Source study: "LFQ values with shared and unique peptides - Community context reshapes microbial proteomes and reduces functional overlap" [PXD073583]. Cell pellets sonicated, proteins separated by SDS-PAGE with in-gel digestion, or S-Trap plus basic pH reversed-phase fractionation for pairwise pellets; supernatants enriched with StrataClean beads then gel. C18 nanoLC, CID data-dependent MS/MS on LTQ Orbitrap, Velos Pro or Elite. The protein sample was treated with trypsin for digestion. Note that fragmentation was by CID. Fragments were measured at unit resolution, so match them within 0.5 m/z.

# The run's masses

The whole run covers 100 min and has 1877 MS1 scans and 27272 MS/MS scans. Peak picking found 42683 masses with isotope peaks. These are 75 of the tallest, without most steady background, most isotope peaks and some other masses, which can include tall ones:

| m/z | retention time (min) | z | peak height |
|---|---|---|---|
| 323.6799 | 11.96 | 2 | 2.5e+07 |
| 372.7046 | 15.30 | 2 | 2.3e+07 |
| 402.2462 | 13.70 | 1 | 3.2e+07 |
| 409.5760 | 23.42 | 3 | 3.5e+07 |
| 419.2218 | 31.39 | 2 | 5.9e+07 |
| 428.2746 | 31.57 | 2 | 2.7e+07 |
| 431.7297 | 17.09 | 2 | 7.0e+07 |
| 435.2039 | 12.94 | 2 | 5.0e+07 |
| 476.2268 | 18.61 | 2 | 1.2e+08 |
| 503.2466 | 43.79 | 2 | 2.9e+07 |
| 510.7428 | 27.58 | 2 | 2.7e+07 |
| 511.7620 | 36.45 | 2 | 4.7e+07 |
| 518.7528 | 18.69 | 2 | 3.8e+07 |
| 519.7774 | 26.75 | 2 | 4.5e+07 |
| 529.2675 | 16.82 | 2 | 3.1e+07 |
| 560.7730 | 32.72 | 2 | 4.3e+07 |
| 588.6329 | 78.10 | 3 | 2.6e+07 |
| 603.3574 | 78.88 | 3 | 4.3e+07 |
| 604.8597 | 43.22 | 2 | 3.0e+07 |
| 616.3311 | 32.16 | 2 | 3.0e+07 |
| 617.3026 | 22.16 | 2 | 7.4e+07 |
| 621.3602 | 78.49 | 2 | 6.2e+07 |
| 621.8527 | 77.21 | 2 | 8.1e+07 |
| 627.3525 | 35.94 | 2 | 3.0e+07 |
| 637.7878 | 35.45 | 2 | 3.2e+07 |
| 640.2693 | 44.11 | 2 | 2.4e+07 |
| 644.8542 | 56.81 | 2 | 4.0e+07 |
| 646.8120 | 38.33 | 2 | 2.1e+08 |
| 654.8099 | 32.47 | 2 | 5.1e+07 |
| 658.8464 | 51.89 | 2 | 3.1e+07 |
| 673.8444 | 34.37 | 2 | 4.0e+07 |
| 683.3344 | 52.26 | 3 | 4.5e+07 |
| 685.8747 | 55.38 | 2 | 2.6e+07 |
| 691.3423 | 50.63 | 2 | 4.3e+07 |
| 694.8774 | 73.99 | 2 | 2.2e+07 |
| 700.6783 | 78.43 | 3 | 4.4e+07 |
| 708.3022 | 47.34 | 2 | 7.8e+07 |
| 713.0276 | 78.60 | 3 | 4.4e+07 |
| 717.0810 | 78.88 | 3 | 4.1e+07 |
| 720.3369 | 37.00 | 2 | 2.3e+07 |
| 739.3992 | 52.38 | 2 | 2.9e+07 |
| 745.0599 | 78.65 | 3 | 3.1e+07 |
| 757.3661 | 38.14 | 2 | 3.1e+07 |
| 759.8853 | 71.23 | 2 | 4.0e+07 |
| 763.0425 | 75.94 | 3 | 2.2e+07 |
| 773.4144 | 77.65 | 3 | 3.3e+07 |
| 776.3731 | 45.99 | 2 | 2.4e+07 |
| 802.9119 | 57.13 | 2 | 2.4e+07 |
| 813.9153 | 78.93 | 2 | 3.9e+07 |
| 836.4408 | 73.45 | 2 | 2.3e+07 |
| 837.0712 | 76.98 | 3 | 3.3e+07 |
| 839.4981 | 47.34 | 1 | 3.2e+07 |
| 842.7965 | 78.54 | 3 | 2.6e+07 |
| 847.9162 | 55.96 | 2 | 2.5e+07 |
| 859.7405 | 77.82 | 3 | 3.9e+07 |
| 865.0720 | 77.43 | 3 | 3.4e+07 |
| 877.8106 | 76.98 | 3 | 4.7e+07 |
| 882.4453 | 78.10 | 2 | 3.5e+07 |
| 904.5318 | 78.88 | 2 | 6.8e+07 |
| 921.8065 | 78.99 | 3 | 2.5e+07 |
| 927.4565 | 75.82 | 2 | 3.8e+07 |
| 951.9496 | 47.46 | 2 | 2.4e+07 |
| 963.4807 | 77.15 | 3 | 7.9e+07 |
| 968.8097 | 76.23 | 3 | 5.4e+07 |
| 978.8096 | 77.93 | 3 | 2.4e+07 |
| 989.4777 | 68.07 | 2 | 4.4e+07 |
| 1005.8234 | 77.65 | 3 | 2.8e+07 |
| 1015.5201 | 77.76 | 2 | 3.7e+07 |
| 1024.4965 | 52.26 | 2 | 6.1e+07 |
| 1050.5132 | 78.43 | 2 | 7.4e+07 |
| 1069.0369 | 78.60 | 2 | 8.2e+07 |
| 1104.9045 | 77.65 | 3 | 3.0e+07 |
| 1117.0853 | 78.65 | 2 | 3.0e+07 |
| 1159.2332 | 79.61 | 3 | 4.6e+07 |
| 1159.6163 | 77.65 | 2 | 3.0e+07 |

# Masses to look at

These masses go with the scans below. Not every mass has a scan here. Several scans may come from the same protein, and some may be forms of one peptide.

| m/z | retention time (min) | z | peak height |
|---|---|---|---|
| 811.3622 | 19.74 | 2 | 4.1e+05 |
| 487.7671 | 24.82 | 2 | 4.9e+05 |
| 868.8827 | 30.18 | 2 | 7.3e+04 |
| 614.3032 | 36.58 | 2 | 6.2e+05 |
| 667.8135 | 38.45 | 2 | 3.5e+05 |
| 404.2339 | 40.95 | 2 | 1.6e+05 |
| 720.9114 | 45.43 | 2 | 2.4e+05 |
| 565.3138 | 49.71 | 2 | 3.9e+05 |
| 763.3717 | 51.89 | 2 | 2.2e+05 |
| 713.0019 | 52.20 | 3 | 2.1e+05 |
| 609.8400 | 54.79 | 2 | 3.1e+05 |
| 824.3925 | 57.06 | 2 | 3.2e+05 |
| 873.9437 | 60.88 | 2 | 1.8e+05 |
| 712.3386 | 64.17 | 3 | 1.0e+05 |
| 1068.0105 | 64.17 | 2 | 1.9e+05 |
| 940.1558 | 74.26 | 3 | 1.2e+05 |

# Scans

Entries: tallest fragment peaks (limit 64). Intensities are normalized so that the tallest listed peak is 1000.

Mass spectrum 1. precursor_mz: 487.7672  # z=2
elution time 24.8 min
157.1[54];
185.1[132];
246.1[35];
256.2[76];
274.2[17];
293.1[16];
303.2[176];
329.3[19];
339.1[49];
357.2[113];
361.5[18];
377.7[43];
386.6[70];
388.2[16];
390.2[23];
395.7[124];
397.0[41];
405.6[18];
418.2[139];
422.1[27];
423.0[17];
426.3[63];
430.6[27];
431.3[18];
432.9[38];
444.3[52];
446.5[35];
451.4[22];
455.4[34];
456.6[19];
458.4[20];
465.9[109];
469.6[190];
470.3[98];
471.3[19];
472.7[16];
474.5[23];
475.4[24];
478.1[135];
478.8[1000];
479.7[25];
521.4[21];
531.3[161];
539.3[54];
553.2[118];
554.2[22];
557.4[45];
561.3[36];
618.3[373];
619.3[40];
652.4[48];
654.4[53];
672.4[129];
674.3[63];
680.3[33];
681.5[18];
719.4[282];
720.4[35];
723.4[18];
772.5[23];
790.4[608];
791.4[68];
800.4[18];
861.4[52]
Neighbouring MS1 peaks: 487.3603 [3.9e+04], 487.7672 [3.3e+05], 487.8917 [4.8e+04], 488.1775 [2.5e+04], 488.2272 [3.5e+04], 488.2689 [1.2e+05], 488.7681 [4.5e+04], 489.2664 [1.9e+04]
Peptide: LAATSIDQR
Conf.: almost certain, 99%
Assigned peaks:
157.1[54] <unassigned>;
185.1[132] <b2>;
246.1[35] <unassigned>;
256.2[76] <b3>;
274.2[17] <unassigned>;
293.1[16] <unassigned>;
303.2[176] <y2>;
329.3[19] <unassigned>;
339.1[49] <b4-H2O>;
357.2[113] <b4>;
361.5[18] <unassigned>;
377.7[43] <unassigned>;
386.6[70] <unassigned>;
388.2[16] <unassigned>;
390.2[23] <unassigned>;
395.7[124] <y7++>;
397.0[41] <unassigned>;
405.6[18] <unassigned>;
418.2[139] <y3>;
422.1[27] <unassigned>;
423.0[17] <unassigned>;
426.3[63] <b5-H2O>;
430.6[27] <unassigned>;
431.3[18] <unassigned>;
432.9[38] <unassigned>;
444.3[52] <b5>;
446.5[35] <unassigned>;
451.4[22] <unassigned>;
455.4[34] <unassigned>;
456.6[19] <unassigned>;
458.4[20] <unassigned>;
465.9[109] <unassigned>;
469.6[190] <unassigned>;
470.3[98] <unassigned>;
471.3[19] <unassigned>;
472.7[16] <unassigned>;
474.5[23] <unassigned>;
475.4[24] <unassigned>;
478.1[135] <unassigned>;
478.8[1000] <parent-H2O++>;
479.7[25] <unassigned>;
521.4[21] <unassigned>;
531.3[161] <y4>;
539.3[54] <b6-H2O>;
553.2[118] <unassigned>;
554.2[22] <unassigned>;
557.4[45] <b6>;
561.3[36] <unassigned>;
618.3[373] <y5>;
619.3[40] <y5 isotope>;
652.4[48] <unassigned>;
654.4[53] <b7-H2O>;
672.4[129] <b7>;
674.3[63] <unassigned>;
680.3[33] <unassigned>;
681.5[18] <unassigned>;
719.4[282] <y6>;
720.4[35] <y6 isotope>;
723.4[18] <unassigned>;
772.5[23] <unassigned>;
790.4[608] <y7>;
791.4[68] <y7 isotope>;
800.4[18] <b8>;
861.4[52] <y8>

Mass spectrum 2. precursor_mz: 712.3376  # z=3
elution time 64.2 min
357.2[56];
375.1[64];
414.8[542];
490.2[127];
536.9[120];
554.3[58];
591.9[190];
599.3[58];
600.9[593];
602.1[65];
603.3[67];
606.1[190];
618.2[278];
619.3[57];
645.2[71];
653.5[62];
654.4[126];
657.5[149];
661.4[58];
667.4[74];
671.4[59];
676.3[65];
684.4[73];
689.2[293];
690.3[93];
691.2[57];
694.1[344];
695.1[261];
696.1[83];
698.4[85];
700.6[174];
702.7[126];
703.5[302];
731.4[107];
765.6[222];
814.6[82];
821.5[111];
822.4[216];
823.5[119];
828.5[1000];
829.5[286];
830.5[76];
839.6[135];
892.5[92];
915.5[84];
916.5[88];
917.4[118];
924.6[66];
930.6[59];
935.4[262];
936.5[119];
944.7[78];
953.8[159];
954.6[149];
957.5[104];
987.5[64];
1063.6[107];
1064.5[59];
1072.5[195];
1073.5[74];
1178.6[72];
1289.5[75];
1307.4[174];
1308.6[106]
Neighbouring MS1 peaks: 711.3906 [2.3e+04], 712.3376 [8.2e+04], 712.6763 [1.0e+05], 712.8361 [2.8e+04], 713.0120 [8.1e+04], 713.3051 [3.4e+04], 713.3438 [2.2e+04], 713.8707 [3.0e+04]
Peptide: VETEFTDIQDEPLQDSLR
Conf.: highly likely, 90%
Assigned peaks:
357.2[56] <y3-H2O>;
375.1[64] <y3>;
414.8[542] <y7++>;
490.2[127] <y4>;
536.9[120] <y9++>;
554.3[58] <unassigned>;
591.9[190] <y10-H2O++>;
599.3[58] <unassigned>;
600.9[593] <y10++>;
602.1[65] <unassigned>;
603.3[67] <unassigned>;
606.1[190] <b5>;
618.2[278] <y5>;
619.3[57] <y5 isotope>;
645.2[71] <unassigned>;
653.5[62] <unassigned>;
654.4[126] <b11++>;
657.5[149] <y11++>;
661.4[58] <unassigned>;
667.4[74] <unassigned>;
671.4[59] <unassigned>;
676.3[65] <unassigned>;
684.4[73] <unassigned>;
689.2[293] <b6-H2O>;
690.3[93] <b6-H2O isotope>;
691.2[57] <unassigned>;
694.1[344] <b12-H2O++>;
695.1[261] <unassigned>;
696.1[83] <unassigned>;
698.4[85] <unassigned>;
700.6[174] <unassigned>;
702.7[126] <b12++>;
703.5[302] <unassigned>;
731.4[107] <y6>;
765.6[222] <y13++>;
814.6[82] <b14-H2O++>;
821.5[111] <unassigned>;
822.4[216] <b7>;
823.5[119] <unassigned>;
828.5[1000] <y7>;
829.5[286] <y7 isotope>;
830.5[76] <unassigned>;
839.6[135] <unassigned>;
892.5[92] <unassigned>;
915.5[84] <b16-H2O++>;
916.5[88] <unassigned>;
917.4[118] <b8-H2O>;
924.6[66] <b16++>;
930.6[59] <unassigned>;
935.4[262] <b8>;
936.5[119] <b8 isotope>;
944.7[78] <unassigned>;
953.8[159] <y16++>;
954.6[149] <unassigned>;
957.5[104] <y8>;
987.5[64] <unassigned>;
1063.6[107] <b9>;
1064.5[59] <b9 isotope>;
1072.5[195] <y9>;
1073.5[74] <y9 isotope>;
1178.6[72] <b10>;
1289.5[75] <b11-H2O>;
1307.4[174] <b11>;
1308.6[106] <b11 isotope>

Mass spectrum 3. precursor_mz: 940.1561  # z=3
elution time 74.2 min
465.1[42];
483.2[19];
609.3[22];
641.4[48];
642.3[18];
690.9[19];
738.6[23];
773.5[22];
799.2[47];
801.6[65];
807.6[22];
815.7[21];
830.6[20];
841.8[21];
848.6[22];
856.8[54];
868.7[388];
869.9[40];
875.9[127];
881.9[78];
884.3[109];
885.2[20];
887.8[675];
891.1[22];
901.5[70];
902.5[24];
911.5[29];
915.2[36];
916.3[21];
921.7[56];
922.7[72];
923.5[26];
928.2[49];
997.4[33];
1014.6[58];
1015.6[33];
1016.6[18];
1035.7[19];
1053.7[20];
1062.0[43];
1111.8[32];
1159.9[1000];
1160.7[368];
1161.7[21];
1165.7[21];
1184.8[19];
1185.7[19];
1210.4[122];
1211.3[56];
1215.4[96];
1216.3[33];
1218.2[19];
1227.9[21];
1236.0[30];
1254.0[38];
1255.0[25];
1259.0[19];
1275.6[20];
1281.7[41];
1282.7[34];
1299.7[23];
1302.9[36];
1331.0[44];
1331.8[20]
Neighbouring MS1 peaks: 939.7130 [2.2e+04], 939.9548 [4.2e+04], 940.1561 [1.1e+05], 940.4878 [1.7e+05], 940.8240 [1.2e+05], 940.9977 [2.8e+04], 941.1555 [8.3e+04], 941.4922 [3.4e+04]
Peptide: TDAVNAVDTQTNLTNFVKSHFNLLR
Conf.: about even, 55%
Other contenders: ENQKPYLTVTAEIDENANATLLSRK [less likely, 15%]
Another sequence also explains some of the peaks.
Assigned peaks under the best match:
465.1[42] <unassigned>;
483.2[19] <unassigned>;
609.3[22] <unassigned>;
641.4[48] <unassigned>;
642.3[18] <unassigned>;
690.9[19] <unassigned>;
738.6[23] <y12++>;
773.5[22] <unassigned>;
799.2[47] <unassigned>;
801.6[65] <unassigned>;
807.6[22] <unassigned>;
815.7[21] <unassigned>;
830.6[20] <unassigned>;
841.8[21] <unassigned>;
848.6[22] <unassigned>;
856.8[54] <unassigned>;
868.7[388] <unassigned>;
869.9[40] <unassigned>;
875.9[127] <unassigned>;
881.9[78] <unassigned>;
884.3[109] <unassigned>;
885.2[20] <unassigned>;
887.8[675] <unassigned>;
891.1[22] <unassigned>;
901.5[70] <unassigned>;
902.5[24] <unassigned>;
911.5[29] <unassigned>;
915.2[36] <unassigned>;
916.3[21] <unassigned>;
921.7[56] <unassigned>;
922.7[72] <unassigned>;
923.5[26] <unassigned>;
928.2[49] <unassigned>;
997.4[33] <unassigned>;
1014.6[58] <y8>;
1015.6[33] <unassigned>;
1016.6[18] <unassigned>;
1035.7[19] <unassigned>;
1053.7[20] <unassigned>;
1062.0[43] <unassigned>;
1111.8[32] <unassigned>;
1159.9[1000] <y20++>;
1160.7[368] <unassigned>;
1161.7[21] <unassigned>;
1165.7[21] <unassigned>;
1184.8[19] <unassigned>;
1185.7[19] <unassigned>;
1210.4[122] <unassigned>;
1211.3[56] <unassigned>;
1215.4[96] <unassigned>;
1216.3[33] <unassigned>;
1218.2[19] <unassigned>;
1227.9[21] <unassigned>;
1236.0[30] <unassigned>;
1254.0[38] <unassigned>;
1255.0[25] <unassigned>;
1259.0[19] <unassigned>;
1275.6[20] <unassigned>;
1281.7[41] <unassigned>;
1282.7[34] <unassigned>;
1299.7[23] <unassigned>;
1302.9[36] <unassigned>;
1331.0[44] <unassigned>;
1331.8[20] <unassigned>

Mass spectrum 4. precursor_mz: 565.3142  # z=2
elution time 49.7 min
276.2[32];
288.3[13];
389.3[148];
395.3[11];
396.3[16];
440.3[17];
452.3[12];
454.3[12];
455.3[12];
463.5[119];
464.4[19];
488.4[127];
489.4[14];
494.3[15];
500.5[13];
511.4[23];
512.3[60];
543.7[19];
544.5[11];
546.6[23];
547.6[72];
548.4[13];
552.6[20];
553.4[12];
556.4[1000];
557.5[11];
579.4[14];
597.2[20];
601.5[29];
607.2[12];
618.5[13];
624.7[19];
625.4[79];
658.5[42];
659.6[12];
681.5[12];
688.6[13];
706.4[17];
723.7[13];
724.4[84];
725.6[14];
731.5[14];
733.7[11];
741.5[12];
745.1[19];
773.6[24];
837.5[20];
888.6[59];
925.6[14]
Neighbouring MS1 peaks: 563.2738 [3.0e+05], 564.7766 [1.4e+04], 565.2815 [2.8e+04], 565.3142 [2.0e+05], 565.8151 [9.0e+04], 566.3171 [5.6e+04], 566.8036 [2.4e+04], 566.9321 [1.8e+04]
Peptide: QLDDGLVLTR
Conf.: almost certain, 99%
Assigned peaks:
276.2[32] <y2>;
288.3[13] <unassigned>;
389.3[148] <y3>;
395.3[11] <unassigned>;
396.3[16] <unassigned>;
440.3[17] <unassigned>;
452.3[12] <unassigned>;
454.3[12] <unassigned>;
455.3[12] <unassigned>;
463.5[119] <unassigned>;
464.4[19] <unassigned>;
488.4[127] <y4>;
489.4[14] <y4 isotope>;
494.3[15] <unassigned>;
500.5[13] <unassigned>;
511.4[23] <b5-H2O>;
512.3[60] <b5-NH3>;
543.7[19] <unassigned>;
544.5[11] <unassigned>;
546.6[23] <unassigned>;
547.6[72] <unassigned>;
548.4[13] <unassigned>;
552.6[20] <unassigned>;
553.4[12] <unassigned>;
556.4[1000] <parent-H2O++>;
557.5[11] <unassigned>;
579.4[14] <unassigned>;
597.2[20] <unassigned>;
601.5[29] <y5>;
607.2[12] <unassigned>;
618.5[13] <unassigned>;
624.7[19] <unassigned>;
625.4[79] <b6-NH3>;
658.5[42] <y6>;
659.6[12] <y6 isotope>;
681.5[12] <unassigned>;
688.6[13] <unassigned>;
706.4[17] <unassigned>;
723.7[13] <unassigned>;
724.4[84] <b7-NH3>;
725.6[14] <b7-NH3 isotope>;
731.5[14] <unassigned>;
733.7[11] <unassigned>;
741.5[12] <unassigned>;
745.1[19] <unassigned>;
773.6[24] <y7>;
837.5[20] <unassigned>;
888.6[59] <y8>;
925.6[14] <unassigned>

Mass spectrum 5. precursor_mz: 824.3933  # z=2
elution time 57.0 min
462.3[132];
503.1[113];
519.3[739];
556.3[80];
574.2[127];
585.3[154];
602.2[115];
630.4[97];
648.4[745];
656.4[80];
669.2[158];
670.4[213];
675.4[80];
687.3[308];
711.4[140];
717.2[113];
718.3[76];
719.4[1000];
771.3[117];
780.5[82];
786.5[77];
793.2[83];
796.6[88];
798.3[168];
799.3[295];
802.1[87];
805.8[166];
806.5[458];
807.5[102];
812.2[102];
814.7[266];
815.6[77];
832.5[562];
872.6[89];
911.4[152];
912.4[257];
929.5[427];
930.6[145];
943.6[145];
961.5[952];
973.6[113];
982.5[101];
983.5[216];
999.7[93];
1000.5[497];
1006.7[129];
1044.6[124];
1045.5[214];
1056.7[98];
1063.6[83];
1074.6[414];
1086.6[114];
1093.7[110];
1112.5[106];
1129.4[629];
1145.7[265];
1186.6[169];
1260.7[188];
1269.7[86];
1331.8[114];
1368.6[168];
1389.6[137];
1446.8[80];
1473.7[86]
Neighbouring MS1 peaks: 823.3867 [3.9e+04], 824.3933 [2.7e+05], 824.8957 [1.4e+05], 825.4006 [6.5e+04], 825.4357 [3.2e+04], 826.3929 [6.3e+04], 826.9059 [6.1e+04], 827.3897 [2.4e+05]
Peptide: NSDADALELAEGTVSR
Conf.: almost certain, 99%
Assigned peaks:
462.3[132] <y4>;
503.1[113] <b5>;
519.3[739] <y5>;
556.3[80] <b6-H2O>;
574.2[127] <b6>;
585.3[154] <unassigned>;
602.2[115] <unassigned>;
630.4[97] <y6-H2O>;
648.4[745] <y6>;
656.4[80] <unassigned>;
669.2[158] <unassigned>;
670.4[213] <b7-NH3>;
675.4[80] <unassigned>;
687.3[308] <b7>;
711.4[140] <unassigned>;
717.2[113] <unassigned>;
718.3[76] <unassigned>;
719.4[1000] <y7>;
771.3[117] <unassigned>;
780.5[82] <unassigned>;
786.5[77] <unassigned>;
793.2[83] <unassigned>;
796.6[88] <unassigned>;
798.3[168] <b8-H2O>;
799.3[295] <b8-NH3>;
802.1[87] <unassigned>;
805.8[166] <unassigned>;
806.5[458] <unassigned>;
807.5[102] <unassigned>;
812.2[102] <unassigned>;
814.7[266] <unassigned>;
815.6[77] <unassigned>;
832.5[562] <y8>;
872.6[89] <unassigned>;
911.4[152] <b9-H2O>;
912.4[257] <b9-NH3>;
929.5[427] <b9>;
930.6[145] <b9 isotope>;
943.6[145] <y9-H2O>;
961.5[952] <y9>;
973.6[113] <unassigned>;
982.5[101] <b10-H2O>;
983.5[216] <b10-NH3>;
999.7[93] <unassigned>;
1000.5[497] <b10>;
1006.7[129] <unassigned>;
1044.6[124] <unassigned>;
1045.5[214] <unassigned>;
1056.7[98] <unassigned>;
1063.6[83] <unassigned>;
1074.6[414] <y10>;
1086.6[114] <unassigned>;
1093.7[110] <unassigned>;
1112.5[106] <b11-NH3>;
1129.4[629] <b11>;
1145.7[265] <y11>;
1186.6[169] <b12>;
1260.7[188] <y12>;
1269.7[86] <b13-H2O>;
1331.8[114] <y13>;
1368.6[168] <b14-H2O>;
1389.6[137] <unassigned>;
1446.8[80] <y14>;
1473.7[86] <b15>

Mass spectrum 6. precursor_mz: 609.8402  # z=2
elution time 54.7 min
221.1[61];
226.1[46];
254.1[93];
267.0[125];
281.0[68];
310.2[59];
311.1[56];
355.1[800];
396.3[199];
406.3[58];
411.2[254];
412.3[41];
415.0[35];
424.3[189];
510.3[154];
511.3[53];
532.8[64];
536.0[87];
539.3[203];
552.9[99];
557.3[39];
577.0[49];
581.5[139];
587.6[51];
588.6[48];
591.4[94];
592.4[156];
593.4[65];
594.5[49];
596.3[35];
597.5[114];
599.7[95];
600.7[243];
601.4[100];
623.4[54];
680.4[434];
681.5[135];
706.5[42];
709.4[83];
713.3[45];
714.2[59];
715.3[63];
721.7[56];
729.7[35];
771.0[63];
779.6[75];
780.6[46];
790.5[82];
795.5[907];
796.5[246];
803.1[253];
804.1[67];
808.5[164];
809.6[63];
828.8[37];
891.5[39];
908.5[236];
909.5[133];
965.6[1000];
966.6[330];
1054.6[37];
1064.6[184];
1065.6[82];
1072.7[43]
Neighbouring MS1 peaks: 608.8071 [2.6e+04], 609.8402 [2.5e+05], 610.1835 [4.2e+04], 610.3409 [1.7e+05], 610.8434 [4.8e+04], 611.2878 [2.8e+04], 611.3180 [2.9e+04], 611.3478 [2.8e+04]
Peptide: GPVGLDGLVTYK
Conf.: almost certain, 99%
Assigned peaks:
221.1[61] <unassigned>;
226.1[46] <a3>;
254.1[93] <b3>;
267.0[125] <unassigned>;
281.0[68] <unassigned>;
310.2[59] <y2>;
311.1[56] <unassigned>;
355.1[800] <unassigned>;
396.3[199] <a5>;
406.3[58] <b5-H2O>;
411.2[254] <y3>;
412.3[41] <y3 isotope>;
415.0[35] <unassigned>;
424.3[189] <b5>;
510.3[154] <y4>;
511.3[53] <unassigned>;
532.8[64] <y10++>;
536.0[87] <unassigned>;
539.3[203] <b6>;
552.9[99] <unassigned>;
557.3[39] <unassigned>;
577.0[49] <unassigned>;
581.5[139] <y11++>;
587.6[51] <unassigned>;
588.6[48] <unassigned>;
591.4[94] <unassigned>;
592.4[156] <unassigned>;
593.4[65] <unassigned>;
594.5[49] <unassigned>;
596.3[35] <b7>;
597.5[114] <unassigned>;
599.7[95] <unassigned>;
600.7[243] <parent-H2O++>;
601.4[100] <unassigned>;
623.4[54] <y5>;
680.4[434] <y6>;
681.5[135] <y6 isotope>;
706.5[42] <unassigned>;
709.4[83] <b8>;
713.3[45] <unassigned>;
714.2[59] <unassigned>;
715.3[63] <unassigned>;
721.7[56] <unassigned>;
729.7[35] <unassigned>;
771.0[63] <unassigned>;
779.6[75] <unassigned>;
780.6[46] <unassigned>;
790.5[82] <b9-H2O>;
795.5[907] <y7>;
796.5[246] <y7 isotope>;
803.1[253] <unassigned>;
804.1[67] <unassigned>;
808.5[164] <b9>;
809.6[63] <b9 isotope>;
828.8[37] <unassigned>;
891.5[39] <unassigned>;
908.5[236] <y8>;
909.5[133] <unassigned>;
965.6[1000] <y9>;
966.6[330] <y9 isotope>;
1054.6[37] <b11-H2O>;
1064.6[184] <y10>;
1065.6[82] <y10 isotope>;
1072.7[43] <b11>

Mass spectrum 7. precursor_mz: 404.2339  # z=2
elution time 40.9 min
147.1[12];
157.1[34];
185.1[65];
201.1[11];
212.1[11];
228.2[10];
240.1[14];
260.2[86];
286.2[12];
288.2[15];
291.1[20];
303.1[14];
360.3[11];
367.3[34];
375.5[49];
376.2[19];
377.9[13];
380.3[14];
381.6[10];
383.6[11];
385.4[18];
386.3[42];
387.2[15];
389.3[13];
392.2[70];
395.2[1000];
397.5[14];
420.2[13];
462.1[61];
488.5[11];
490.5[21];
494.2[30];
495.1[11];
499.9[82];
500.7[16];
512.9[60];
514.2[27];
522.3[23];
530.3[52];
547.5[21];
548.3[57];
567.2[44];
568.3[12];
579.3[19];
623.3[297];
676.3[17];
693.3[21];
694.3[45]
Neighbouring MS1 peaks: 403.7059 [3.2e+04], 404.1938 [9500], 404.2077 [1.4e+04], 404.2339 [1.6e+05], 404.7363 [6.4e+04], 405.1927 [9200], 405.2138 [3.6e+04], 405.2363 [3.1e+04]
Peptide: LATFDIK
Conf.: highly likely, 90%
Assigned peaks:
147.1[12] <unassigned>;
157.1[34] <a2>;
185.1[65] <b2>;
201.1[11] <unassigned>;
212.1[11] <unassigned>;
228.2[10] <unassigned>;
240.1[14] <unassigned>;
260.2[86] <y2>;
286.2[12] <unassigned>;
288.2[15] <unassigned>;
291.1[20] <unassigned>;
303.1[14] <unassigned>;
360.3[11] <unassigned>;
367.3[34] <unassigned>;
375.5[49] <unassigned>;
376.2[19] <unassigned>;
377.9[13] <unassigned>;
380.3[14] <unassigned>;
381.6[10] <unassigned>;
383.6[11] <unassigned>;
385.4[18] <unassigned>;
386.3[42] <unassigned>;
387.2[15] <unassigned>;
389.3[13] <unassigned>;
392.2[70] <unassigned>;
395.2[1000] <parent-H2O++>;
397.5[14] <unassigned>;
420.2[13] <unassigned>;
462.1[61] <unassigned>;
488.5[11] <unassigned>;
490.5[21] <unassigned>;
494.2[30] <unassigned>;
495.1[11] <unassigned>;
499.9[82] <unassigned>;
500.7[16] <unassigned>;
512.9[60] <unassigned>;
514.2[27] <unassigned>;
522.3[23] <y4>;
530.3[52] <b5-H2O>;
547.5[21] <unassigned>;
548.3[57] <b5>;
567.2[44] <unassigned>;
568.3[12] <unassigned>;
579.3[19] <unassigned>;
623.3[297] <y5>;
676.3[17] <unassigned>;
693.3[21] <unassigned>;
694.3[45] <y6>

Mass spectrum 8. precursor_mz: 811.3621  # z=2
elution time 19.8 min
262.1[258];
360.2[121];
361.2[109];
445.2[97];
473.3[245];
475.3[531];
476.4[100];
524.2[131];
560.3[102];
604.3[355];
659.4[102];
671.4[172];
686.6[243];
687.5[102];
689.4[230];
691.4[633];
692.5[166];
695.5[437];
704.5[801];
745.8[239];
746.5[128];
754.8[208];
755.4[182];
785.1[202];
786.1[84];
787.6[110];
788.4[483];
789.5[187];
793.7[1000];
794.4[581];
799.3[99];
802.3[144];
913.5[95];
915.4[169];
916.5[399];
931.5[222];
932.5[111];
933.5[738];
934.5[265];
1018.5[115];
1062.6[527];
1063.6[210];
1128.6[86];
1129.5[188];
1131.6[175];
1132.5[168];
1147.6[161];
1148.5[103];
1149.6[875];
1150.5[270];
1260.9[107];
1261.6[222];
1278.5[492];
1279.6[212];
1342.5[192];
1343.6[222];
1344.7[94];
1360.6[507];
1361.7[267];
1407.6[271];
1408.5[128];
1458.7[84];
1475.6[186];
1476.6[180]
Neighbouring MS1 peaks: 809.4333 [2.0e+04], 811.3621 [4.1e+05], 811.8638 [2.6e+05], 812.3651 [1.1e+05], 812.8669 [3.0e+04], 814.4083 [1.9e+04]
Peptide: ITEESEQNSENVDK
Conf.: almost certain, 99%
Assigned peaks:
262.1[258] <y2>;
360.2[121] <unassigned>;
361.2[109] <y3>;
445.2[97] <a4>;
473.3[245] <b4>;
475.3[531] <y4>;
476.4[100] <y4 isotope>;
524.2[131] <unassigned>;
560.3[102] <b5>;
604.3[355] <y5>;
659.4[102] <unassigned>;
671.4[172] <b6-H2O>;
686.6[243] <unassigned>;
687.5[102] <unassigned>;
689.4[230] <b6>;
691.4[633] <y6>;
692.5[166] <y6 isotope>;
695.5[437] <y12-H2O++>;
704.5[801] <y12++>;
745.8[239] <unassigned>;
746.5[128] <unassigned>;
754.8[208] <y13++>;
755.4[182] <unassigned>;
785.1[202] <unassigned>;
786.1[84] <unassigned>;
787.6[110] <unassigned>;
788.4[483] <y7-NH3>;
789.5[187] <y7-NH3 isotope>;
793.7[1000] <unassigned>;
794.4[581] <unassigned>;
799.3[99] <b7-H2O>;
802.3[144] <parent-H2O++>;
913.5[95] <b8-H2O>;
915.4[169] <y8-H2O>;
916.5[399] <y8-NH3>;
931.5[222] <b8>;
932.5[111] <b8 isotope>;
933.5[738] <y8>;
934.5[265] <y8 isotope>;
1018.5[115] <b9>;
1062.6[527] <y9>;
1063.6[210] <y9 isotope>;
1128.6[86] <unassigned>;
1129.5[188] <b10-H2O>;
1131.6[175] <unassigned>;
1132.5[168] <unassigned>;
1147.6[161] <b10>;
1148.5[103] <b10 isotope>;
1149.6[875] <y10>;
1150.5[270] <y10 isotope>;
1260.9[107] <unassigned>;
1261.6[222] <b11>;
1278.5[492] <y11>;
1279.6[212] <y11 isotope>;
1342.5[192] <b12-H2O>;
1343.6[222] <b12-NH3>;
1344.7[94] <b12-NH3 isotope>;
1360.6[507] <b12>;
1361.7[267] <b12 isotope>;
1407.6[271] <y12>;
1408.5[128] <y12 isotope>;
1458.7[84] <b13-NH3>;
1475.6[186] <b13>;
1476.6[180] <b13 isotope>

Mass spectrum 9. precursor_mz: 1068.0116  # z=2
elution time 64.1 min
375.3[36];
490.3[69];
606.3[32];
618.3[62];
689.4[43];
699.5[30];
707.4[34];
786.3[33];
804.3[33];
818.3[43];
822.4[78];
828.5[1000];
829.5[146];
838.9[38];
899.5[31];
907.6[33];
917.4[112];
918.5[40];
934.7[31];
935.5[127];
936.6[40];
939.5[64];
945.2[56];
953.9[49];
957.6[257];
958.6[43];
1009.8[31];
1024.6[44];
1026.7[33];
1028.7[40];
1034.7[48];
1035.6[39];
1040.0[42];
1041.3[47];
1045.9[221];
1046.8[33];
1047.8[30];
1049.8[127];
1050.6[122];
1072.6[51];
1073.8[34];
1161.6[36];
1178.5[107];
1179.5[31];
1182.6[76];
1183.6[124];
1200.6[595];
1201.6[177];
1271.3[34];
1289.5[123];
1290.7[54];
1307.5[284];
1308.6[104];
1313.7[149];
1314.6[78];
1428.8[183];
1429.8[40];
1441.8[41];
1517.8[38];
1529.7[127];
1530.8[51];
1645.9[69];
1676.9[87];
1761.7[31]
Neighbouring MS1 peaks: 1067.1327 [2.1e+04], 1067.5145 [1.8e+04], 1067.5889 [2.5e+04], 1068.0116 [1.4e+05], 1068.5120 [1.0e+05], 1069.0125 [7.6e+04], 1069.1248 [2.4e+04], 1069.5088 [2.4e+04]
Same neutral mass as scan 2, at another charge and at about the same time. Recurring here: that scan's b10, b11, y3, y4, y5, y7, y8 and y9.
Peptide: VETEFTDIQDEPLQDSLR
Conf.: almost certain, 99%
Assigned peaks:
375.3[36] <y3>;
490.3[69] <y4>;
606.3[32] <b5>;
618.3[62] <y5>;
689.4[43] <b6-H2O>;
699.5[30] <unassigned>;
707.4[34] <b6>;
786.3[33] <unassigned>;
804.3[33] <b7-H2O>;
818.3[43] <unassigned>;
822.4[78] <b7>;
828.5[1000] <y7>;
829.5[146] <y7 isotope>;
838.9[38] <y14++>;
899.5[31] <unassigned>;
907.6[33] <a8>;
917.4[112] <b8-H2O>;
918.5[40] <b8-H2O isotope>;
934.7[31] <unassigned>;
935.5[127] <b8>;
936.6[40] <b8 isotope>;
939.5[64] <y8-H2O>;
945.2[56] <unassigned>;
953.9[49] <unassigned>;
957.6[257] <y8>;
958.6[43] <y8 isotope>;
1009.8[31] <unassigned>;
1024.6[44] <unassigned>;
1026.7[33] <unassigned>;
1028.7[40] <unassigned>;
1034.7[48] <unassigned>;
1035.6[39] <unassigned>;
1040.0[42] <unassigned>;
1041.3[47] <unassigned>;
1045.9[221] <unassigned>;
1046.8[33] <unassigned>;
1047.8[30] <unassigned>;
1049.8[127] <unassigned>;
1050.6[122] <unassigned>;
1072.6[51] <y9>;
1073.8[34] <y9 isotope>;
1161.6[36] <b10-NH3>;
1178.5[107] <b10>;
1179.5[31] <b10 isotope>;
1182.6[76] <y10-H2O>;
1183.6[124] <y10-NH3>;
1200.6[595] <y10>;
1201.6[177] <y10 isotope>;
1271.3[34] <unassigned>;
1289.5[123] <b11-H2O>;
1290.7[54] <unassigned>;
1307.5[284] <b11>;
1308.6[104] <b11 isotope>;
1313.7[149] <y11>;
1314.6[78] <y11 isotope>;
1428.8[183] <y12>;
1429.8[40] <y12 isotope>;
1441.8[41] <unassigned>;
1517.8[38] <b13>;
1529.7[127] <y13>;
1530.8[51] <y13 isotope>;
1645.9[69] <b14>;
1676.9[87] <y14>;
1761.7[31] <unassigned>

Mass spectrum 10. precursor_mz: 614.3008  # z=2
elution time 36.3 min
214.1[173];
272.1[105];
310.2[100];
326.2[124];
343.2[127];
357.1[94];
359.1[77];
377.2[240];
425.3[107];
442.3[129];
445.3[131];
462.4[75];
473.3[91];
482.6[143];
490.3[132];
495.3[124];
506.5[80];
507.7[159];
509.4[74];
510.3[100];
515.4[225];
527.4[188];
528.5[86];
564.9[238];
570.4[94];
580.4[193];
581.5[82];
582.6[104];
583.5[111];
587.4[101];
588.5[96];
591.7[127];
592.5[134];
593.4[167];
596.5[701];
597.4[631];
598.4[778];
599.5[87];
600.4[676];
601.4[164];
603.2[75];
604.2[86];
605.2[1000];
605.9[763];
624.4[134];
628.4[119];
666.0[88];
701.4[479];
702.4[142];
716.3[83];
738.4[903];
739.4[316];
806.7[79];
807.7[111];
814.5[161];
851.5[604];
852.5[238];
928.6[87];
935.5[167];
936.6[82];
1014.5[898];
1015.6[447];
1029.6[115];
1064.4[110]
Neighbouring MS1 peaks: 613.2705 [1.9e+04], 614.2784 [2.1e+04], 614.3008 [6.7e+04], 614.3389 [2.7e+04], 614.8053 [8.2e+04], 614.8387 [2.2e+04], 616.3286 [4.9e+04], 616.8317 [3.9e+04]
Peptide: VNYLNENAYK
Conf.: almost certain, 99%
Assigned peaks:
214.1[173] <b2>;
272.1[105] <unassigned>;
310.2[100] <y2>;
326.2[124] <unassigned>;
343.2[127] <unassigned>;
357.1[94] <unassigned>;
359.1[77] <b3-H2O>;
377.2[240] <b3>;
425.3[107] <unassigned>;
442.3[129] <unassigned>;
445.3[131] <unassigned>;
462.4[75] <a4>;
473.3[91] <b4-NH3>;
482.6[143] <unassigned>;
490.3[132] <b4>;
495.3[124] <y4>;
506.5[80] <unassigned>;
507.7[159] <unassigned>;
509.4[74] <unassigned>;
510.3[100] <unassigned>;
515.4[225] <unassigned>;
527.4[188] <unassigned>;
528.5[86] <unassigned>;
564.9[238] <y9++>;
570.4[94] <unassigned>;
580.4[193] <unassigned>;
581.5[82] <unassigned>;
582.6[104] <unassigned>;
583.5[111] <unassigned>;
587.4[101] <b5-NH3>;
588.5[96] <unassigned>;
591.7[127] <unassigned>;
592.5[134] <unassigned>;
593.4[167] <unassigned>;
596.5[701] <unassigned>;
597.4[631] <unassigned>;
598.4[778] <unassigned>;
599.5[87] <unassigned>;
600.4[676] <unassigned>;
601.4[164] <unassigned>;
603.2[75] <unassigned>;
604.2[86] <unassigned>;
605.2[1000] <parent-H2O++>;
605.9[763] <unassigned>;
624.4[134] <y5>;
628.4[119] <unassigned>;
666.0[88] <unassigned>;
701.4[479] <unassigned>;
702.4[142] <unassigned>;
716.3[83] <b6-NH3>;
738.4[903] <y6>;
739.4[316] <y6 isotope>;
806.7[79] <unassigned>;
807.7[111] <unassigned>;
814.5[161] <unassigned>;
851.5[604] <y7>;
852.5[238] <y7 isotope>;
928.6[87] <unassigned>;
935.5[167] <unassigned>;
936.6[82] <unassigned>;
1014.5[898] <y8>;
1015.6[447] <y8 isotope>;
1029.6[115] <unassigned>;
1064.4[110] <unassigned>

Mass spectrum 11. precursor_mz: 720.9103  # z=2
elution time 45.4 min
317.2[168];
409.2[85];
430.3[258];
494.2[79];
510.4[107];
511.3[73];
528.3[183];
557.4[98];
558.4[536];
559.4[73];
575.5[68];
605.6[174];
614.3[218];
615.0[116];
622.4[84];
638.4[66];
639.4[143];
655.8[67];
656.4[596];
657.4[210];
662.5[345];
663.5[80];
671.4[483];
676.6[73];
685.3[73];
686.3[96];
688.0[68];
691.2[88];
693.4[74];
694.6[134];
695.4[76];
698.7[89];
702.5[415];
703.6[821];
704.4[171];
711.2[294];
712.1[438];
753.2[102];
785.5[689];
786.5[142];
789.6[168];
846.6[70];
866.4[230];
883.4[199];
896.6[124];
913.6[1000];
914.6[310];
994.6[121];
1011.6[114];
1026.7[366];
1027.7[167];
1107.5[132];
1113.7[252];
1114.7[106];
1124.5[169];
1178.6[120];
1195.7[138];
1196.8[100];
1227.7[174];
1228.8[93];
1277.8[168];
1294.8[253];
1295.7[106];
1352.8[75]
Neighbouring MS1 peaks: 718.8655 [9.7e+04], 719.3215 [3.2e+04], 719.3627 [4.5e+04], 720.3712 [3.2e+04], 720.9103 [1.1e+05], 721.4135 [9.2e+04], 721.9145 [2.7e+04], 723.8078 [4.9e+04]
Peptide: VNNSLQNIQLAVK
Conf.: almost certain, 99%
Assigned peaks:
317.2[168] <y3>;
409.2[85] <unassigned>;
430.3[258] <y4>;
494.2[79] <unassigned>;
510.4[107] <b5-H2O>;
511.3[73] <unassigned>;
528.3[183] <b5>;
557.4[98] <y10++>;
558.4[536] <y5>;
559.4[73] <y5 isotope>;
575.5[68] <unassigned>;
605.6[174] <unassigned>;
614.3[218] <y11++>;
615.0[116] <unassigned>;
622.4[84] <unassigned>;
638.4[66] <b6-H2O>;
639.4[143] <b6-NH3>;
655.8[67] <unassigned>;
656.4[596] <b6>;
657.4[210] <b6 isotope>;
662.5[345] <y12-H2O++>;
663.5[80] <unassigned>;
671.4[483] <y6>;
676.6[73] <unassigned>;
685.3[73] <unassigned>;
686.3[96] <unassigned>;
688.0[68] <unassigned>;
691.2[88] <unassigned>;
693.4[74] <unassigned>;
694.6[134] <unassigned>;
695.4[76] <unassigned>;
698.7[89] <unassigned>;
702.5[415] <unassigned>;
703.6[821] <unassigned>;
704.4[171] <unassigned>;
711.2[294] <unassigned>;
712.1[438] <parent-H2O++>;
753.2[102] <unassigned>;
785.5[689] <y7>;
786.5[142] <y7 isotope>;
789.6[168] <unassigned>;
846.6[70] <unassigned>;
866.4[230] <b8-NH3>;
883.4[199] <b8>;
896.6[124] <y8-NH3>;
913.6[1000] <y8>;
914.6[310] <y8 isotope>;
994.6[121] <unassigned>;
1011.6[114] <b9>;
1026.7[366] <y9>;
1027.7[167] <y9 isotope>;
1107.5[132] <b10-NH3>;
1113.7[252] <y10>;
1114.7[106] <y10 isotope>;
1124.5[169] <b10>;
1178.6[120] <b11-NH3>;
1195.7[138] <b11>;
1196.8[100] <b11 isotope>;
1227.7[174] <y11>;
1228.8[93] <y11 isotope>;
1277.8[168] <b12-NH3>;
1294.8[253] <b12>;
1295.7[106] <b12 isotope>;
1352.8[75] <unassigned>

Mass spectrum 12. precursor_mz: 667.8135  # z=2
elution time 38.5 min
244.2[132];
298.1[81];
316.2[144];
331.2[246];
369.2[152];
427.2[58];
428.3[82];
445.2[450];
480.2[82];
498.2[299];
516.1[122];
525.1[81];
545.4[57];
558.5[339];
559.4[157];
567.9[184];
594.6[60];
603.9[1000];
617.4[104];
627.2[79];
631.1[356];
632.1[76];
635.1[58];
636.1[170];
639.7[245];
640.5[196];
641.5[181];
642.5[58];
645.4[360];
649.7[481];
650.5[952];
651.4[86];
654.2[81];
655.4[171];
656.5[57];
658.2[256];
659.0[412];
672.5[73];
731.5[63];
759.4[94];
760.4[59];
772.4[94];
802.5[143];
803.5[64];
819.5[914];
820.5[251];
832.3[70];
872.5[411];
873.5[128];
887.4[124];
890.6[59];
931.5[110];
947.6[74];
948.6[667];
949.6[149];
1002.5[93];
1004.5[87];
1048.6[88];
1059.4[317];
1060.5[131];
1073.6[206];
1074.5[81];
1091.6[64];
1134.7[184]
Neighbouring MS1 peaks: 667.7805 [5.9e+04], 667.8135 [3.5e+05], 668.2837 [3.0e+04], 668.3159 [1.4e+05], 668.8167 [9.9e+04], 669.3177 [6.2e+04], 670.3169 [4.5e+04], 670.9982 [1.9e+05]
Peptide: EAGEEFNINSPK
Conf.: almost certain, 99%
Assigned peaks:
244.2[132] <y2>;
298.1[81] <unassigned>;
316.2[144] <unassigned>;
331.2[246] <y3>;
369.2[152] <b4-H2O>;
427.2[58] <y4-H2O>;
428.3[82] <y4-NH3>;
445.2[450] <y4>;
480.2[82] <unassigned>;
498.2[299] <b5-H2O>;
516.1[122] <b5>;
525.1[81] <unassigned>;
545.4[57] <unassigned>;
558.5[339] <y5>;
559.4[157] <y5 isotope>;
567.9[184] <y10++>;
594.6[60] <unassigned>;
603.9[1000] <unassigned>;
617.4[104] <unassigned>;
627.2[79] <unassigned>;
631.1[356] <unassigned>;
632.1[76] <unassigned>;
635.1[58] <unassigned>;
636.1[170] <unassigned>;
639.7[245] <unassigned>;
640.5[196] <unassigned>;
641.5[181] <unassigned>;
642.5[58] <unassigned>;
645.4[360] <b6-H2O>;
649.7[481] <unassigned>;
650.5[952] <unassigned>;
651.4[86] <unassigned>;
654.2[81] <unassigned>;
655.4[171] <y6-NH3>;
656.5[57] <y6-NH3 isotope>;
658.2[256] <unassigned>;
659.0[412] <parent-H2O++>;
672.5[73] <y6>;
731.5[63] <unassigned>;
759.4[94] <b7-H2O>;
760.4[59] <unassigned>;
772.4[94] <unassigned>;
802.5[143] <y7-NH3>;
803.5[64] <y7-NH3 isotope>;
819.5[914] <y7>;
820.5[251] <y7 isotope>;
832.3[70] <unassigned>;
872.5[411] <b8-H2O>;
873.5[128] <b8-H2O isotope>;
887.4[124] <unassigned>;
890.6[59] <b8>;
931.5[110] <y8-NH3>;
947.6[74] <unassigned>;
948.6[667] <y8>;
949.6[149] <y8 isotope>;
1002.5[93] <unassigned>;
1004.5[87] <b9>;
1048.6[88] <unassigned>;
1059.4[317] <unassigned>;
1060.5[131] <unassigned>;
1073.6[206] <b10-H2O>;
1074.5[81] <unassigned>;
1091.6[64] <b10>;
1134.7[184] <y10>

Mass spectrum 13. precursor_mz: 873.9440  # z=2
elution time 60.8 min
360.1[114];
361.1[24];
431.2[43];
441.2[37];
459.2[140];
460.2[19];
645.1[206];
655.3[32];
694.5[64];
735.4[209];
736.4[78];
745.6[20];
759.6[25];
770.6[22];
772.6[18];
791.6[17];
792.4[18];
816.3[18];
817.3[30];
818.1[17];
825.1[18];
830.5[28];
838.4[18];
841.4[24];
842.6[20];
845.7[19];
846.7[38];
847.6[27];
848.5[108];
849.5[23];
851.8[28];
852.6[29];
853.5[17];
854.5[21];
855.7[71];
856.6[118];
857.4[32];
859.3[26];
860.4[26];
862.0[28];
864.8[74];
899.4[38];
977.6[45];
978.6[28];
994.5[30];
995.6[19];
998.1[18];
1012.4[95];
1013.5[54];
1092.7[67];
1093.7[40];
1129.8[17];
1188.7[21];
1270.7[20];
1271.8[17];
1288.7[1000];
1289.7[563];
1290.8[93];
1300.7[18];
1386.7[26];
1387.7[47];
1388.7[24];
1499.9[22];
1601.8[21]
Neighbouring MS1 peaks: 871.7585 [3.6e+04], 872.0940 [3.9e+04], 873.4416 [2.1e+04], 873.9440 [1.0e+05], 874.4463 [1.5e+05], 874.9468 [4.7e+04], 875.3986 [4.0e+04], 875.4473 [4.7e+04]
Peptide: TEEVPVDELPNYITK
Conf.: almost certain, 99%
Assigned peaks:
360.1[114] <b3>;
361.1[24] <unassigned>;
431.2[43] <a4>;
441.2[37] <b4-H2O>;
459.2[140] <b4>;
460.2[19] <b4 isotope>;
645.1[206] <y11++>;
655.3[32] <b6>;
694.5[64] <y12++>;
735.4[209] <y6>;
736.4[78] <y6 isotope>;
745.6[20] <unassigned>;
759.6[25] <unassigned>;
770.6[22] <unassigned>;
772.6[18] <unassigned>;
791.6[17] <unassigned>;
792.4[18] <unassigned>;
816.3[18] <unassigned>;
817.3[30] <unassigned>;
818.1[17] <unassigned>;
825.1[18] <unassigned>;
830.5[28] <y7-H2O>;
838.4[18] <unassigned>;
841.4[24] <unassigned>;
842.6[20] <unassigned>;
845.7[19] <unassigned>;
846.7[38] <unassigned>;
847.6[27] <unassigned>;
848.5[108] <y7>;
849.5[23] <y7 isotope>;
851.8[28] <unassigned>;
852.6[29] <unassigned>;
853.5[17] <unassigned>;
854.5[21] <unassigned>;
855.7[71] <unassigned>;
856.6[118] <unassigned>;
857.4[32] <unassigned>;
859.3[26] <unassigned>;
860.4[26] <unassigned>;
862.0[28] <unassigned>;
864.8[74] <unassigned>;
899.4[38] <b8>;
977.6[45] <y8>;
978.6[28] <y8 isotope>;
994.5[30] <b9-H2O>;
995.6[19] <b9-H2O isotope>;
998.1[18] <unassigned>;
1012.4[95] <b9>;
1013.5[54] <b9 isotope>;
1092.7[67] <y9>;
1093.7[40] <y9 isotope>;
1129.8[17] <unassigned>;
1188.7[21] <unassigned>;
1270.7[20] <y11-H2O>;
1271.8[17] <y11-H2O isotope>;
1288.7[1000] <y11>;
1289.7[563] <y11 isotope>;
1290.8[93] <unassigned>;
1300.7[18] <unassigned>;
1386.7[26] <b12>;
1387.7[47] <y12>;
1388.7[24] <y12 isotope>;
1499.9[22] <unassigned>;
1601.8[21] <unassigned>

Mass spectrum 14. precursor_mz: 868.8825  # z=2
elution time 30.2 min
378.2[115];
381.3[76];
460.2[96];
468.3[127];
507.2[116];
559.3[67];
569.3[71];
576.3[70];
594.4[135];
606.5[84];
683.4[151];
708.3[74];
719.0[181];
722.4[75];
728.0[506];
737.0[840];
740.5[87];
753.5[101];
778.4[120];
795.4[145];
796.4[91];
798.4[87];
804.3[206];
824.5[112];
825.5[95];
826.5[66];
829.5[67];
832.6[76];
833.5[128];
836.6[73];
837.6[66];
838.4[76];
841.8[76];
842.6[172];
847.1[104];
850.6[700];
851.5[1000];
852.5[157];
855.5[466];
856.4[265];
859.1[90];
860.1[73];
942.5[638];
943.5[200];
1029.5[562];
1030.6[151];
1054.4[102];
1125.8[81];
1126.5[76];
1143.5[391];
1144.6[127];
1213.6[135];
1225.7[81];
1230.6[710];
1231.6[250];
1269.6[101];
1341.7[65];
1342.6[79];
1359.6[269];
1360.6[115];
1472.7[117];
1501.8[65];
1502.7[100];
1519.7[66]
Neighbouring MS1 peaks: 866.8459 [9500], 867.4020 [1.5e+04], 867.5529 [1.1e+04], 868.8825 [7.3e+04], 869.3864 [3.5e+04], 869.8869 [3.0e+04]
Peptide: TYLESNSSGDNTSYAK
Conf.: almost certain, 99%
Assigned peaks:
378.2[115] <b3>;
381.3[76] <y3>;
460.2[96] <unassigned>;
468.3[127] <y4>;
507.2[116] <b4>;
559.3[67] <unassigned>;
569.3[71] <y5>;
576.3[70] <b5-H2O>;
594.4[135] <b5>;
606.5[84] <unassigned>;
683.4[151] <y6>;
708.3[74] <b6>;
719.0[181] <unassigned>;
722.4[75] <unassigned>;
728.0[506] <y14-H2O++>;
737.0[840] <y14++>;
740.5[87] <unassigned>;
753.5[101] <unassigned>;
778.4[120] <b7-NH3>;
795.4[145] <b7>;
796.4[91] <b7 isotope>;
798.4[87] <y7>;
804.3[206] <unassigned>;
824.5[112] <unassigned>;
825.5[95] <unassigned>;
826.5[66] <unassigned>;
829.5[67] <unassigned>;
832.6[76] <unassigned>;
833.5[128] <unassigned>;
836.6[73] <unassigned>;
837.6[66] <unassigned>;
838.4[76] <y8-NH3>;
841.8[76] <unassigned>;
842.6[172] <unassigned>;
847.1[104] <unassigned>;
850.6[700] <unassigned>;
851.5[1000] <unassigned>;
852.5[157] <unassigned>;
855.5[466] <y8>;
856.4[265] <y8 isotope>;
859.1[90] <unassigned>;
860.1[73] <unassigned>;
942.5[638] <y9>;
943.5[200] <y9 isotope>;
1029.5[562] <y10>;
1030.6[151] <y10 isotope>;
1054.4[102] <b10>;
1125.8[81] <unassigned>;
1126.5[76] <y11-NH3>;
1143.5[391] <y11>;
1144.6[127] <y11 isotope>;
1213.6[135] <unassigned>;
1225.7[81] <unassigned>;
1230.6[710] <y12>;
1231.6[250] <y12 isotope>;
1269.6[101] <b12>;
1341.7[65] <y13-H2O>;
1342.6[79] <y13-NH3>;
1359.6[269] <y13>;
1360.6[115] <y13 isotope>;
1472.7[117] <y14>;
1501.8[65] <b14-H2O>;
1502.7[100] <b14-NH3>;
1519.7[66] <b14>

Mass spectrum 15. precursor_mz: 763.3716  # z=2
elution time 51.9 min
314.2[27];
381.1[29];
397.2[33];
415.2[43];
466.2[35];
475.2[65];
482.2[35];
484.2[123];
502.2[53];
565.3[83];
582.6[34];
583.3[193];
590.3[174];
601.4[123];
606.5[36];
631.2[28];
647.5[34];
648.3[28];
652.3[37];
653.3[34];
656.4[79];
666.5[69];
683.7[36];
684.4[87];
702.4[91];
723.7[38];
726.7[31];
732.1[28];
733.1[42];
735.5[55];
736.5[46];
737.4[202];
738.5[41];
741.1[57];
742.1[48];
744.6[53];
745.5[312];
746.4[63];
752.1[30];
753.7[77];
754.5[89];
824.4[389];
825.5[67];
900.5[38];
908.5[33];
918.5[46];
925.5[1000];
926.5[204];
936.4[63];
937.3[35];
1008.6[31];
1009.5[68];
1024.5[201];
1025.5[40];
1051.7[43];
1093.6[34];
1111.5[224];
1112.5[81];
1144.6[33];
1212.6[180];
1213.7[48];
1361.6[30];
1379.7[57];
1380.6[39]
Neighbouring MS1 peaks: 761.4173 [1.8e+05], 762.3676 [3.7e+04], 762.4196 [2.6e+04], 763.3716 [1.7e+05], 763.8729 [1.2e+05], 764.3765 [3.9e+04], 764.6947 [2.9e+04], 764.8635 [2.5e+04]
Peptide: VDVTSVTSFDEAQK
Conf.: almost certain, 99%
Assigned peaks:
314.2[27] <b3>;
381.1[29] <unassigned>;
397.2[33] <b4-H2O>;
415.2[43] <b4>;
466.2[35] <unassigned>;
475.2[65] <y4>;
482.2[35] <unassigned>;
484.2[123] <b5-H2O>;
502.2[53] <b5>;
565.3[83] <unassigned>;
582.6[34] <unassigned>;
583.3[193] <b6-H2O>;
590.3[174] <y5>;
601.4[123] <b6>;
606.5[36] <unassigned>;
631.2[28] <unassigned>;
647.5[34] <unassigned>;
648.3[28] <unassigned>;
652.3[37] <unassigned>;
653.3[34] <unassigned>;
656.4[79] <y12++>;
666.5[69] <unassigned>;
683.7[36] <unassigned>;
684.4[87] <b7-H2O>;
702.4[91] <b7>;
723.7[38] <unassigned>;
726.7[31] <unassigned>;
732.1[28] <unassigned>;
733.1[42] <unassigned>;
735.5[55] <unassigned>;
736.5[46] <unassigned>;
737.4[202] <y6>;
738.5[41] <y6 isotope>;
741.1[57] <unassigned>;
742.1[48] <unassigned>;
744.6[53] <unassigned>;
745.5[312] <unassigned>;
746.4[63] <unassigned>;
752.1[30] <unassigned>;
753.7[77] <unassigned>;
754.5[89] <parent-H2O++>;
824.4[389] <y7>;
825.5[67] <y7 isotope>;
900.5[38] <unassigned>;
908.5[33] <unassigned>;
918.5[46] <b9-H2O>;
925.5[1000] <y8>;
926.5[204] <y8 isotope>;
936.4[63] <b9>;
937.3[35] <b9 isotope>;
1008.6[31] <unassigned>;
1009.5[68] <unassigned>;
1024.5[201] <y9>;
1025.5[40] <y9 isotope>;
1051.7[43] <unassigned>;
1093.6[34] <y10-H2O>;
1111.5[224] <y10>;
1112.5[81] <y10 isotope>;
1144.6[33] <unassigned>;
1212.6[180] <y11>;
1213.7[48] <y11 isotope>;
1361.6[30] <b13-H2O>;
1379.7[57] <b13>;
1380.6[39] <b13 isotope>

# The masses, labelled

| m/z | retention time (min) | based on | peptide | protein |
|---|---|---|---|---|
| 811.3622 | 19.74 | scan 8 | ITEESEQNSENVDK | Small GTP-binding protein domain-containing protein (A0A1M5WR18) |
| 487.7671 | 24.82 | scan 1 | LAATSIDQR | proA |
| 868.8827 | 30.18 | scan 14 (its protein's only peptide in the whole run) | TYLESNSSGDNTSYAK | Uncharacterized protein (A0A1M5XXI8) (rests on one peptide) |
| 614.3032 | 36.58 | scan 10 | VNYLNENAYK | polA |
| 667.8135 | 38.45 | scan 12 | EAGEEFNINSPK | polA |
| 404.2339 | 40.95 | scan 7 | LATFDIK | polA |
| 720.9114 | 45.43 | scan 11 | VNNSLQNIQLAVK | Small GTP-binding protein domain-containing protein (A0A1M5WR18) |
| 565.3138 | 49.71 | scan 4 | QLDDGLVLTR | proA |
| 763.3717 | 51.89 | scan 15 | VDVTSVTSFDEAQK | polA |
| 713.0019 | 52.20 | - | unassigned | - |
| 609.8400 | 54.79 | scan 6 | GPVGLDGLVTYK | proA |
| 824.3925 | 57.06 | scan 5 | NSDADALELAEGTVSR | Zinc-ribbon domain-containing protein (A0A1M6DWX7) |
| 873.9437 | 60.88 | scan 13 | TEEVPVDELPNYITK | Small GTP-binding protein domain-containing protein (A0A1M5WR18) |
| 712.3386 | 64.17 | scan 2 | VETEFTDIQDEPLQDSLR | Zinc-ribbon domain-containing protein (A0A1M6DWX7) |
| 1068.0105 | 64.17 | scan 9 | VETEFTDIQDEPLQDSLR | Zinc-ribbon domain-containing protein (A0A1M6DWX7) |
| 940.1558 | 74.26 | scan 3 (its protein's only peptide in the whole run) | TDAVNAVDTQTNLTNFVKSHFNLLR (uncertain) | BppU N-terminal domain-containing protein (C6LIS7), if the peptide is right (rests on one peptide) |

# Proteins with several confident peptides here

- Scans 1, 4 and 6: 3 peptides of Gamma-glutamyl phosphate reductase (proA, A0A1M6G420, Butyrivibrio fibrisolvens). These scans cover residues 17-25, 99-108 and 393-404 of its 431 residues.
- Scans 2, 5 and 9: 2 peptides of Zinc-ribbon domain-containing protein (SAMN02745229_03601, A0A1M6DWX7, Butyrivibrio fibrisolvens). These scans cover residues 273-288 and 406-423 of its 648 residues.
- Scans 7, 10, 12 and 15: 4 peptides of DNA polymerase I (polA, A0A1M5SWL2, Butyrivibrio fibrisolvens). These scans cover residues 264-273, 371-384, 454-460 and 644-655 of its 997 residues.
- Scans 8, 11 and 13: 3 peptides of Small GTP-binding protein domain-containing protein (SAMN02745229_01126, A0A1M5WR18, Butyrivibrio fibrisolvens). These scans cover residues 107-135 and 460-472 of its 706 residues.